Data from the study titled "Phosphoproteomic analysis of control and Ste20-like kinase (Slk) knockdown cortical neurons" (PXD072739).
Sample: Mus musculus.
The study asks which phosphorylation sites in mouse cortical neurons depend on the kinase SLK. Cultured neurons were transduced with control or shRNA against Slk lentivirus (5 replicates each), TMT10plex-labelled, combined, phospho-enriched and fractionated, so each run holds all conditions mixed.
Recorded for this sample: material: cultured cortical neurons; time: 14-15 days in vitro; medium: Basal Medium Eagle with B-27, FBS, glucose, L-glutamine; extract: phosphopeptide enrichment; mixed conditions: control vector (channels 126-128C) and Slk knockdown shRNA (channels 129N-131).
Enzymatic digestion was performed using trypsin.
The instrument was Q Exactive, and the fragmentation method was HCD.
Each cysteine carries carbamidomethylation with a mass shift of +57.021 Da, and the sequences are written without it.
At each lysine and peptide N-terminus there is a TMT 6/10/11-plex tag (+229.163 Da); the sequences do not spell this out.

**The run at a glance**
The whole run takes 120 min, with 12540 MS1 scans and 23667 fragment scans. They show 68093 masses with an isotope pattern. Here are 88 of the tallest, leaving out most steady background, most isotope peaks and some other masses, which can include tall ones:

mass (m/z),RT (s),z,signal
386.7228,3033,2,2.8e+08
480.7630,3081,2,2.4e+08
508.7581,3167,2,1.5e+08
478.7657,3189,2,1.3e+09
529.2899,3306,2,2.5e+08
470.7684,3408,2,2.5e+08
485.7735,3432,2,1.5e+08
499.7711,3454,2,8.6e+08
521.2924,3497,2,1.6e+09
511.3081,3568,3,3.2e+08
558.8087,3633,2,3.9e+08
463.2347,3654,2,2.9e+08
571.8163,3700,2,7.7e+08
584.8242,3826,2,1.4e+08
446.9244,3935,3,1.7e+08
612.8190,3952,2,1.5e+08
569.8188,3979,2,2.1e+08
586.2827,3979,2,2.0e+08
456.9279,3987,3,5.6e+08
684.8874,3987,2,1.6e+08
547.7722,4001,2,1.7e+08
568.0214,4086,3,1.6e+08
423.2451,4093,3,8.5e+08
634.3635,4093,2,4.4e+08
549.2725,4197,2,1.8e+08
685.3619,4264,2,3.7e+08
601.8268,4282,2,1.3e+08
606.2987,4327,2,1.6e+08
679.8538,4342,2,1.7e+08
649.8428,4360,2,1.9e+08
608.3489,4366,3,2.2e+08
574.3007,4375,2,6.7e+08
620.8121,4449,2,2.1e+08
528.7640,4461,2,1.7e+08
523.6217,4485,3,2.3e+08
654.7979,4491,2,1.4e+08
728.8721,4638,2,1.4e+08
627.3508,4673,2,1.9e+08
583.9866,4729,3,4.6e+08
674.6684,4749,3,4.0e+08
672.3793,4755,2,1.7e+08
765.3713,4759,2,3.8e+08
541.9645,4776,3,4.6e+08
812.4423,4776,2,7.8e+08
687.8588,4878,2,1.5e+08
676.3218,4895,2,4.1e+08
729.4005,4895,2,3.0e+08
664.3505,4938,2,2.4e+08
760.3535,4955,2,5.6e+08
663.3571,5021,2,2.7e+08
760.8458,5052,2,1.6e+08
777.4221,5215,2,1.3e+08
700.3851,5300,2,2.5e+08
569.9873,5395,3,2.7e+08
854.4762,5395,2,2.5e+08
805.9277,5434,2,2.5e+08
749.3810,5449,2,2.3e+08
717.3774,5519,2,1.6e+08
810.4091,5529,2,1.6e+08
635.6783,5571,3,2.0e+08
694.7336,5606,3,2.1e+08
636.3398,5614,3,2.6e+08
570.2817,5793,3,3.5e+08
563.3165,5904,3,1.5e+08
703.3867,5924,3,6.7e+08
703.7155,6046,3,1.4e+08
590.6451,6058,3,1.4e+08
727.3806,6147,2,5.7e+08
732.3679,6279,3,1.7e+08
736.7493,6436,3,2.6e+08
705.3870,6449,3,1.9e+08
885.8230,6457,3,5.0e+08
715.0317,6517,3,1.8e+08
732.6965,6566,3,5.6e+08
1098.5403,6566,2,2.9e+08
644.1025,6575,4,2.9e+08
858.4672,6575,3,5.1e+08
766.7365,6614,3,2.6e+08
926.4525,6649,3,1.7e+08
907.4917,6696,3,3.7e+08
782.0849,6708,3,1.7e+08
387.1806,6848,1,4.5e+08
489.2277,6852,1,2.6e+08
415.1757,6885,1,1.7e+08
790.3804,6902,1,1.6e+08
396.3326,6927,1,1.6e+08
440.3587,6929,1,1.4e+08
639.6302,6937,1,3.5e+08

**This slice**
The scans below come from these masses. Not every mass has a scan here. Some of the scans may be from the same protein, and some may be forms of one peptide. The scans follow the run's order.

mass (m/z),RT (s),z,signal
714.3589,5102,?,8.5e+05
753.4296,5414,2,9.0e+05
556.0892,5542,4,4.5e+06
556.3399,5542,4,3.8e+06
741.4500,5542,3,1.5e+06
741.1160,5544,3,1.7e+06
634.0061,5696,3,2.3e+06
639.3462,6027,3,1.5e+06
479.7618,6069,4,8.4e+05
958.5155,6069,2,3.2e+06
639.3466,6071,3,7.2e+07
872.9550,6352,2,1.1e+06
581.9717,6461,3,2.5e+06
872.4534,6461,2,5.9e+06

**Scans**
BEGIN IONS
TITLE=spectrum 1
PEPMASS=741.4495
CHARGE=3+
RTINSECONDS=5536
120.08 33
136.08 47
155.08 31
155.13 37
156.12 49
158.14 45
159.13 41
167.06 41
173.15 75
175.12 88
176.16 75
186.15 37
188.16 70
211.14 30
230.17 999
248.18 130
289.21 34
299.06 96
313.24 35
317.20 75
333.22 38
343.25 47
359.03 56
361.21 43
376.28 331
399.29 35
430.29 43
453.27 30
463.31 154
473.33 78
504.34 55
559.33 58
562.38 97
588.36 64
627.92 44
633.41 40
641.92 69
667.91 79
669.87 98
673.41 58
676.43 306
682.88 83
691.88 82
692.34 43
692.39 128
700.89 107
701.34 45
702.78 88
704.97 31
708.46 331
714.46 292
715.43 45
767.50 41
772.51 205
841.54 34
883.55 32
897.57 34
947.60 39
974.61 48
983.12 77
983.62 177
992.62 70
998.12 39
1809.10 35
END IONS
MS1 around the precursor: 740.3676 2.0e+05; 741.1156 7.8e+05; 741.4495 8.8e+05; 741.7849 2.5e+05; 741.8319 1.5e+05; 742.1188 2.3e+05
Assignments: 376.28 -> y1+, 463.31 -> y2+, 562.38 -> y3+, 772.51 -> y5+, 317.20 -> b1+, 430.29 -> b2+, 559.33 -> b3+, 715.43 -> b4+, 641.92 -> b7++, 841.54 -> y6-H3PO4+, 704.97 -> y9-H3PO4++, 633.41 -> b7-NH3++, 676.43 -> b8-H3PO4++, 289.21 -> a1+, 708.46 -> precursor-H3PO4+++, 230.17 -> whole tag
Candidate peptides:
  SIERPLKS(+79.97)PLVSK with an M+1 precursor: firm, 99%
From: GTPase-activating Rap/Ran-GAP domain-like protein 3 (Garnl3, Q3V0G7)

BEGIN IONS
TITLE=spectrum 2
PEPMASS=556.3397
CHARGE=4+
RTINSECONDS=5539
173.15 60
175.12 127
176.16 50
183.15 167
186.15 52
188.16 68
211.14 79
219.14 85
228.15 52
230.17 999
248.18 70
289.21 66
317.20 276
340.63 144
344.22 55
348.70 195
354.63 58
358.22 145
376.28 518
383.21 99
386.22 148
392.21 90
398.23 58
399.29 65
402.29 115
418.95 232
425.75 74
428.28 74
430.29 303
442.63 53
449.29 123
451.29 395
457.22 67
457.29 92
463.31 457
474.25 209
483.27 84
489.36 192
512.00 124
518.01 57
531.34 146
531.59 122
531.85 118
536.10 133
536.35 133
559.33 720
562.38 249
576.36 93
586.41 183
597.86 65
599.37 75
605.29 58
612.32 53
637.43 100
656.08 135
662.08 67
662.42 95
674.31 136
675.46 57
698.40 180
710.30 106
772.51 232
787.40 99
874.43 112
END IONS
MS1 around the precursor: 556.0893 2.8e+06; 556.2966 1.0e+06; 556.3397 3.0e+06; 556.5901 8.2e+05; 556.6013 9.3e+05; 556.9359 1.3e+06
Assignments: 376.28 -> y1+, 463.31 -> y2+, 562.38 -> y3+, 675.46 -> y4+, 772.51 -> y5+, 317.20 -> b1+, 430.29 -> b2+, 559.33 -> b3+, 358.22 -> b4++, 428.28 -> b7+++, 698.40 -> b4-NH3+, 398.23 -> b5-NH3++, 289.21 -> a1+, 402.29 -> a2+, 531.34 -> a3+, 531.59 -> precursor-H3PO4++++, 230.17 -> whole tag, 531.85 -> precursor-H3PO4++++ M+1
Candidate peptides:
  SIERPLKS(+79.97)PLVSK with an M+1 precursor: firm, 99%
From: GTPase-activating Rap/Ran-GAP domain-like protein 3 (Garnl3, Q3V0G7)

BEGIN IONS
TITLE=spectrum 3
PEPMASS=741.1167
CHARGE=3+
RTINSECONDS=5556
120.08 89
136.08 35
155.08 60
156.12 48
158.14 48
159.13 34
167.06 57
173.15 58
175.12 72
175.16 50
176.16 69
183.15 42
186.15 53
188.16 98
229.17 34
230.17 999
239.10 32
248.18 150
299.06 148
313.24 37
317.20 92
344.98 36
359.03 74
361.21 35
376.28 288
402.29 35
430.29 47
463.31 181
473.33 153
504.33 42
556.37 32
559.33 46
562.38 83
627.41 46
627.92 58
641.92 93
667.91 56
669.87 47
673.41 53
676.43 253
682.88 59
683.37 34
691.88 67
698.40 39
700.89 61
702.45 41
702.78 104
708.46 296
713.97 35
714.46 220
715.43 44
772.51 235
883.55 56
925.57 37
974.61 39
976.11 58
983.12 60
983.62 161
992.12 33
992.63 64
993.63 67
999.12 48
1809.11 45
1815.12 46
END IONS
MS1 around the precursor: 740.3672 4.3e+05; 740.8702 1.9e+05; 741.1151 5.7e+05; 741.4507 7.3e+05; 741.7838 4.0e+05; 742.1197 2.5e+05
Assignments: 376.28 -> y1+, 463.31 -> y2+, 562.38 -> y3+, 772.51 -> y5+, 317.20 -> b1+, 430.29 -> b2+, 559.33 -> b3+, 715.43 -> b4+, 925.57 -> b6+, 641.92 -> b7++, 698.40 -> b4-NH3+, 676.43 -> b8-H3PO4++, 402.29 -> a2+, 708.46 -> precursor-H3PO4+++, 230.17 -> whole tag
Candidate peptides:
  SIERPLKS(+79.97)PLVSK: firm, 99%
From: GTPase-activating Rap/Ran-GAP domain-like protein 3 (Garnl3, Q3V0G7)

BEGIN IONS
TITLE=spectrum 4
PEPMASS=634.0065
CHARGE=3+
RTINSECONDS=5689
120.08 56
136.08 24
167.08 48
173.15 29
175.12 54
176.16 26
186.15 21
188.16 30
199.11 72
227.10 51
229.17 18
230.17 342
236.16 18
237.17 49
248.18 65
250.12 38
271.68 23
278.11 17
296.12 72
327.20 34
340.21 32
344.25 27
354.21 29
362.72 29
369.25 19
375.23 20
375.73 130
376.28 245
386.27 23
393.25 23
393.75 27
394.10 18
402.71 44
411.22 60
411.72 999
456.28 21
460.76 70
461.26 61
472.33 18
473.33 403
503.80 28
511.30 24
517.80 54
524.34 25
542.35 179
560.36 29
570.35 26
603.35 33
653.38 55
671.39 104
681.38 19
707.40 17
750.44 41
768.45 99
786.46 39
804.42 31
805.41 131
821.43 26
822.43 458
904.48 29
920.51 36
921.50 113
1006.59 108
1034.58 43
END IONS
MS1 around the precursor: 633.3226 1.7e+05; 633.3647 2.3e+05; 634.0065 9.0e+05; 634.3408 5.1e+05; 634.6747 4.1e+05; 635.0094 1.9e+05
Assignments: 376.28 -> y1+, 473.33 -> y2+, 237.17 -> y2++, 386.27 -> b1+, 707.40 -> b4+, 354.21 -> b4++, 822.43 -> b5+, 411.72 -> b5++, 921.50 -> b6+, 461.26 -> b6++, 1034.58 -> b7+, 517.80 -> b7++, 542.35 -> y3-H3PO4+, 271.68 -> y3-H3PO4++, 671.39 -> y4-H3PO4+, 768.45 -> y5-H3PO4+, 456.28 -> b2-NH3+, 603.35 -> b3-NH3+, 804.42 -> b5-H2O+, 805.41 -> b5-NH3+, 402.71 -> b5-H2O++, 904.48 -> b6-NH3+, 1006.59 -> a7+, 199.11 -> internal PE-CO, 227.10 -> internal PE, 394.10 -> internal PES(+79.97), 120.08 -> F immonium, 230.17 -> whole tag
Candidate peptides:
  RSFSDVLPES(+79.97)PK: firm, 99%
From: GTPase-activating Rap/Ran-GAP domain-like protein 3 (Garnl3, Q3V0G7)

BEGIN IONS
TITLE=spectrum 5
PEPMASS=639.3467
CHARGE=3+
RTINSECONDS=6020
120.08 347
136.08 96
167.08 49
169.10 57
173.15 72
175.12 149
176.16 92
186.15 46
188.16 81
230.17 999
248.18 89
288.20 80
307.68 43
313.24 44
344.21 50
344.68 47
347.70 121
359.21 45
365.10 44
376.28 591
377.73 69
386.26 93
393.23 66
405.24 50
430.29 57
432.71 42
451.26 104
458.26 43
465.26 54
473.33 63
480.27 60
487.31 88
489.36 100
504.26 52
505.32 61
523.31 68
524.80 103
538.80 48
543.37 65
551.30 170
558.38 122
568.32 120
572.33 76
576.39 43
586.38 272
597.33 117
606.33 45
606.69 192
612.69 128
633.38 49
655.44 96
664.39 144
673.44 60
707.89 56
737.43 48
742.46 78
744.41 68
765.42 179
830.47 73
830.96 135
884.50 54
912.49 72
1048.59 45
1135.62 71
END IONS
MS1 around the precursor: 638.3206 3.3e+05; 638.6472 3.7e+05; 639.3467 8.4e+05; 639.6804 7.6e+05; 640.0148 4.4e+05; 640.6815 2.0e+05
Assignments: 376.28 -> y1+, 489.36 -> y2+, 576.39 -> y3+, 673.44 -> y4+, 344.21 -> b1+, 458.26 -> b2+, 307.68 -> b3++, 465.26 -> b6++, 538.80 -> b7++, 558.38 -> y3-H2O+, 655.44 -> y4-H2O+, 742.46 -> y5-H3PO4+, 597.33 -> b3-NH3+, 347.70 -> b4-NH3++, 765.42 -> b5-NH3+, 912.49 -> b6-NH3+, 606.69 -> precursor-H3PO4+++, 120.08 -> F immonium, 230.17 -> whole tag
Candidate peptides:
  NNRPAFFS(+79.97)PSLK: firm, 98%
From: Uncharacterized protein KIAA0930 homolog (Q3UE31)

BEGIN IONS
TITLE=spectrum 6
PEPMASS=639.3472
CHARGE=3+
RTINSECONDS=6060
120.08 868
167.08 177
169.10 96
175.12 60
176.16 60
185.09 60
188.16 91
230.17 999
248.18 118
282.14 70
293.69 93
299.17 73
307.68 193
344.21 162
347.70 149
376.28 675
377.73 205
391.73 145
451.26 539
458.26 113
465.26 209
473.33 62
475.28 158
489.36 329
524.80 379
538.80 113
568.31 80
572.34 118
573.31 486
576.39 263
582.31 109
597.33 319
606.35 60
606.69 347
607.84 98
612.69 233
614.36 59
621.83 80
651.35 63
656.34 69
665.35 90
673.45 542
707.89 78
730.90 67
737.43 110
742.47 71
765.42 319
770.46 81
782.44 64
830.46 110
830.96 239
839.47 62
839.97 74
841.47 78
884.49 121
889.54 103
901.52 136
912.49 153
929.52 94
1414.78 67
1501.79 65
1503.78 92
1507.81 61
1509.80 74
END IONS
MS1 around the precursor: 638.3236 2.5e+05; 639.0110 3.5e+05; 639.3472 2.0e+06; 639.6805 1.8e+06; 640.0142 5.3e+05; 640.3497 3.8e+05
The same precursor as scan 5. The peaks in common include that scan's b2+, b3++, b6++, b7++, y1+, y2+, y3+ and y4+.
Assignments: 376.28 -> y1+, 489.36 -> y2+, 576.39 -> y3+, 673.45 -> y4+, 344.21 -> b1+, 458.26 -> b2+, 614.36 -> b3+, 307.68 -> b3++, 782.44 -> b5+, 391.73 -> b5++, 929.52 -> b6+, 465.26 -> b6++, 538.80 -> b7++, 742.47 -> y5-H3PO4+, 889.54 -> y6-H3PO4+, 597.33 -> b3-NH3+, 299.17 -> b3-NH3++, 347.70 -> b4-NH3++, 765.42 -> b5-NH3+, 912.49 -> b6-NH3+, 573.31 -> b8-H3PO4++, 621.83 -> b9-H3PO4++, 665.35 -> b10-H3PO4++, 901.52 -> a6+, 606.69 -> precursor-H3PO4+++, 167.08 -> internal PS-H2O, 169.10 -> internal PA, 185.09 -> internal PS, 120.08 -> F immonium, 230.17 -> whole tag
Candidate peptides:
  NNRPAFFS(+79.97)PSLK: firm, 99%
From: Uncharacterized protein KIAA0930 homolog (Q3UE31)

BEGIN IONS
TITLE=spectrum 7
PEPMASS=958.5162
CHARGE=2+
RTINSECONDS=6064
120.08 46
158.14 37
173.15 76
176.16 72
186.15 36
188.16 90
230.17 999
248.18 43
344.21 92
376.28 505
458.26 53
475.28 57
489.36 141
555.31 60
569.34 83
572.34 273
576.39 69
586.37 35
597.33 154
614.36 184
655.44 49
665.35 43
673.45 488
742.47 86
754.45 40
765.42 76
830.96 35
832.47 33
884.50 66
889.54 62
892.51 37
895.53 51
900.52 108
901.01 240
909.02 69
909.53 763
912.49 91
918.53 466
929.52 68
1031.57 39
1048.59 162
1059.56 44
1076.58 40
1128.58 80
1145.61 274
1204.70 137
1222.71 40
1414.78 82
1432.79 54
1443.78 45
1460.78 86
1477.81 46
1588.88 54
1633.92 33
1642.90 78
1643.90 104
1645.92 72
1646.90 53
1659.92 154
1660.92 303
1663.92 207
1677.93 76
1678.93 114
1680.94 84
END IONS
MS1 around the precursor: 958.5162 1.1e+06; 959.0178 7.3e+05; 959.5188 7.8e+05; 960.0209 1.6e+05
The same neutral mass as scan 5, in a different charge state. Shared peaks include scan 5's b1+, b2+, y1+, y2+, y3+ and y4+.
Assignments: 376.28 -> y1+, 489.36 -> y2+, 576.39 -> y3+, 673.45 -> y4+, 344.21 -> b1+, 458.26 -> b2+, 614.36 -> b3+, 929.52 -> b6+, 1076.58 -> b7+, 655.44 -> y4-H2O+, 742.47 -> y5-H3PO4+, 889.54 -> y6-H3PO4+, 1204.70 -> y9-H3PO4+, 597.33 -> b3-NH3+, 765.42 -> b5-NH3+, 912.49 -> b6-NH3+, 1059.56 -> b7-NH3+, 1145.61 -> b8-H3PO4+, 665.35 -> b10-H3PO4++, 586.37 -> a3+, 1048.59 -> a7+, 909.53 -> precursor-H3PO4++, 120.08 -> F immonium, 230.17 -> whole tag
Candidate peptides:
  NNRPAFFS(+79.97)PSLK: firm, 99%
From: Uncharacterized protein KIAA0930 homolog (Q3UE31)

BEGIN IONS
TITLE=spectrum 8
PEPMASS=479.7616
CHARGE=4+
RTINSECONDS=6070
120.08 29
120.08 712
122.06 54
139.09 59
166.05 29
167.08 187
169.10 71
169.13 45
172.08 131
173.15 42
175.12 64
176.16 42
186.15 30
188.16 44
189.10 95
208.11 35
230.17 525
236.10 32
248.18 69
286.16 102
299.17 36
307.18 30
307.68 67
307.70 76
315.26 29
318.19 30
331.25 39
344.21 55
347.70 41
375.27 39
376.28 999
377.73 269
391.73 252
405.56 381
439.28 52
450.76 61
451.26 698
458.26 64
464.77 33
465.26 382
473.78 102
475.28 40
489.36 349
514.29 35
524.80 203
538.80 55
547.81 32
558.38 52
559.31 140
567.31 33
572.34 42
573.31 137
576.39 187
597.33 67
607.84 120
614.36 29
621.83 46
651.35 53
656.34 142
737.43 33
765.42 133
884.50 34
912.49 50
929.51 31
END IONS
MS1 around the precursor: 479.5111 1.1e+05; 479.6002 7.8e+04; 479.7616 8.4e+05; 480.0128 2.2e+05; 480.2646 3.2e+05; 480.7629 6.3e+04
The same neutral mass as scan 7, at another charge and at about the same time. Shared peaks include that scan's b1+, b2+, b3+, b6+, y1+, y2+ and y3+.
Assignments: 376.28 -> y1+, 489.36 -> y2+, 576.39 -> y3+, 344.21 -> b1+, 458.26 -> b2+, 614.36 -> b3+, 307.68 -> b3++, 391.73 -> b5++, 929.51 -> b6+, 465.26 -> b6++, 538.80 -> b7++, 558.38 -> y3-H2O+, 597.33 -> b3-NH3+, 299.17 -> b3-NH3++, 347.70 -> b4-NH3++, 765.42 -> b5-NH3+, 912.49 -> b6-NH3+, 573.31 -> b8-H3PO4++, 621.83 -> b9-H3PO4++, 169.10 -> internal PA, 120.08 -> F immonium, 230.17 -> whole tag
Candidate peptides:
  NNRPAFFS(+79.97)PSLK: firm, 99%
From: Uncharacterized protein KIAA0930 homolog (Q3UE31)

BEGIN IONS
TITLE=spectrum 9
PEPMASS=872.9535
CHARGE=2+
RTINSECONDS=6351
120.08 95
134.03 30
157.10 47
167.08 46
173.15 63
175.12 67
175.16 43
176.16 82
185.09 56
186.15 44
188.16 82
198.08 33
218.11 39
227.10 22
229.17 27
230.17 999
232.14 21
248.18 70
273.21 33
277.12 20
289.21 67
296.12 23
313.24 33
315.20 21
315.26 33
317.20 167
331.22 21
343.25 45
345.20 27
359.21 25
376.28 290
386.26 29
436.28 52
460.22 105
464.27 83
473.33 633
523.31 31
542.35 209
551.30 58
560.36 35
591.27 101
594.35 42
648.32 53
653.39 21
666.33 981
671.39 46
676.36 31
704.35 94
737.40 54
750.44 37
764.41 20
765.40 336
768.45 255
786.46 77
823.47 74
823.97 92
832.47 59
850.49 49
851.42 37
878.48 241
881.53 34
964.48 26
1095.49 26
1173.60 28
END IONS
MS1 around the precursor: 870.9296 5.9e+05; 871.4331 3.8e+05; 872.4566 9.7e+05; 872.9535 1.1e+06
Assignments: 376.28 -> y1+, 473.33 -> y2+, 317.20 -> b1+, 464.27 -> b2+, 551.30 -> b3+, 666.33 -> b4+, 765.40 -> b5+, 878.48 -> b6+, 542.35 -> y3-H3PO4+, 671.39 -> y4-H3PO4+, 768.45 -> y5-H3PO4+, 881.53 -> y6-H3PO4+, 648.32 -> b4-H2O+, 1173.60 -> b9-H3PO4+, 289.21 -> a1+, 436.28 -> a2+, 523.31 -> a3+, 737.40 -> a5+, 850.49 -> a6+, 823.47 -> precursor-H3PO4++, 227.10 -> internal PE, 120.08 -> F immonium, 230.17 -> whole tag, 823.97 -> precursor-H3PO4++ M+1
Candidate peptides:
  SFSDVLPES(+79.97)PK with an M+1 precursor: firm, 99%
From: GTPase-activating Rap/Ran-GAP domain-like protein 3 (Garnl3, Q3V0G7)

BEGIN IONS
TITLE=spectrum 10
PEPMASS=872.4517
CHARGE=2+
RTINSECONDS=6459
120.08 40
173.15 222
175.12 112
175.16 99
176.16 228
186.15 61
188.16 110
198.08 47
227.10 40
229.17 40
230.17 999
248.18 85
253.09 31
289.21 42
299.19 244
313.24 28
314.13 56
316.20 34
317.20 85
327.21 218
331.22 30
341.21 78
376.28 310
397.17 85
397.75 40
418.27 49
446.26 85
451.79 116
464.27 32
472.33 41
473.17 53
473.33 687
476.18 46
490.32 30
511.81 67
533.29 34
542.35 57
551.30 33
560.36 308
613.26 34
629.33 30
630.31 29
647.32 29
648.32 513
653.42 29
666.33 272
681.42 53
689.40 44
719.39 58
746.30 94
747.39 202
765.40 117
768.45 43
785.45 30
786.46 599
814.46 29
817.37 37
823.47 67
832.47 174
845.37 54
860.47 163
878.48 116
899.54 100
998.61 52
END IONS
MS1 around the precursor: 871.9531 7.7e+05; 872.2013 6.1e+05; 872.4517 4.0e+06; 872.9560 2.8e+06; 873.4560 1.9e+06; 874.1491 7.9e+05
Assignments: 376.28 -> y1+, 473.33 -> y2+, 560.36 -> y3+, 689.40 -> y4+, 786.46 -> y5+, 899.54 -> y6+, 998.61 -> y7+, 397.17 -> b1+, 746.30 -> b4+, 845.37 -> b5+, 542.35 -> y3-H2O+, 768.45 -> y5-H2O+, 446.26 -> b2-H3PO4+, 533.29 -> b3-H3PO4+, 613.26 -> b3-H2O+, 648.32 -> b4-H3PO4+, 747.39 -> b5-H3PO4+, 860.47 -> b6-H3PO4+, 817.37 -> a5+, 823.47 -> precursor-H3PO4++, 227.10 -> internal PE, 314.13 -> internal PES, 120.08 -> F immonium, 230.17 -> whole tag
Candidate peptides:
  S(+79.97)FSDVLPESPK: tentative, 55%
  SFS(+79.97)DVLPESPK: tentative, 45%
From: GTPase-activating Rap/Ran-GAP domain-like protein 3 (Garnl3, Q3V0G7)

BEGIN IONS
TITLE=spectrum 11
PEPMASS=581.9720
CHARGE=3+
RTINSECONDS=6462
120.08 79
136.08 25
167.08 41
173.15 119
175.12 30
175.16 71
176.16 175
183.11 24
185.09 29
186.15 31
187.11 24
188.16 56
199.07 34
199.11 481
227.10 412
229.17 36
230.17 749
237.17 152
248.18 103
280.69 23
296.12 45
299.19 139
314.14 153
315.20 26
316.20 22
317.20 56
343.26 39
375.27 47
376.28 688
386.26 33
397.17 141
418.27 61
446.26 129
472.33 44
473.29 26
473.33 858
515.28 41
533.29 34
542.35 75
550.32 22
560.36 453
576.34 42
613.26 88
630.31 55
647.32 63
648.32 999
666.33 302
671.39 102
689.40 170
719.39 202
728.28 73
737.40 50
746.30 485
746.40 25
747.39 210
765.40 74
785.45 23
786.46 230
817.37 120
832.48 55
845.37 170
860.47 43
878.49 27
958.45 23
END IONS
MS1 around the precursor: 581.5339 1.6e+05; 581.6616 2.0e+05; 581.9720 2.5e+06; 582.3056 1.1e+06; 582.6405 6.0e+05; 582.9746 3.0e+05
Compared with scan 4, this peptide measures about 156.10 Da lighter. Shared peaks include scan 4's y1+, y2+ and y2++.
Assignments: 376.28 -> y1+, 473.33 -> y2+, 237.17 -> y2++, 560.36 -> y3+, 280.69 -> y3++, 689.40 -> y4+, 786.46 -> y5+, 397.17 -> b1+, 746.30 -> b4+, 845.37 -> b5+, 958.45 -> b6+, 542.35 -> y3-H2O+, 671.39 -> y4-H2O+, 446.26 -> b2-H3PO4+, 533.29 -> b3-H3PO4+, 613.26 -> b3-H2O+, 648.32 -> b4-H3PO4+, 728.28 -> b4-H2O+, 747.39 -> b5-H3PO4+, 860.47 -> b6-H3PO4+, 817.37 -> a5+, 167.08 -> internal SP-H2O, 185.09 -> internal SP, 199.11 -> internal PE-CO, 227.10 -> internal PE, 296.12 -> internal PES-H2O, 314.14 -> internal PES, 120.08 -> F immonium, 230.17 -> whole tag
Candidate peptides:
  S(+79.97)FSDVLPESPK: good, 95%
From: GTPase-activating Rap/Ran-GAP domain-like protein 3 (Garnl3, Q3V0G7)

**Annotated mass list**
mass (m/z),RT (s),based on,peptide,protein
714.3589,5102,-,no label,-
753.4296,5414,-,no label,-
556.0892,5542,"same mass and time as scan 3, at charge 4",SIERPLKS(+79.97)PLVSK,Garnl3
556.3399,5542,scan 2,SIERPLKS(+79.97)PLVSK with an M+1 precursor,Garnl3
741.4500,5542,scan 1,SIERPLKS(+79.97)PLVSK with an M+1 precursor,Garnl3
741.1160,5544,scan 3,SIERPLKS(+79.97)PLVSK,Garnl3
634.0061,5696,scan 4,RSFSDVLPES(+79.97)PK,Garnl3
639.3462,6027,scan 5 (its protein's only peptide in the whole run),NNRPAFFS(+79.97)PSLK,Uncharacterized protein KIAA0930 homolog (Q3UE31) (rests on one peptide)
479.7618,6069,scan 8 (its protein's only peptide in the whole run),NNRPAFFS(+79.97)PSLK,Uncharacterized protein KIAA0930 homolog (Q3UE31) (rests on one peptide)
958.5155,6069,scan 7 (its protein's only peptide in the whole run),NNRPAFFS(+79.97)PSLK,Uncharacterized protein KIAA0930 homolog (Q3UE31) (rests on one peptide)
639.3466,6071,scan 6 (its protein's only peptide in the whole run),NNRPAFFS(+79.97)PSLK,Uncharacterized protein KIAA0930 homolog (Q3UE31) (rests on one peptide)
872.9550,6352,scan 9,SFSDVLPES(+79.97)PK with an M+1 precursor,Garnl3
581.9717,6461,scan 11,S(+79.97)FSDVLPESPK,Garnl3
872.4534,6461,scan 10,S(+79.97)FSDVLPESPK (site uncertain),Garnl3

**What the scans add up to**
- Scans 1, 2, 3, 4, 9, 10 and 11: 3 peptides of GTPase-activating Rap/Ran-GAP domain-like protein 3 (Garnl3, Q3V0G7). These scans cover residues 446-457 and 886-898 of its 1038 residues.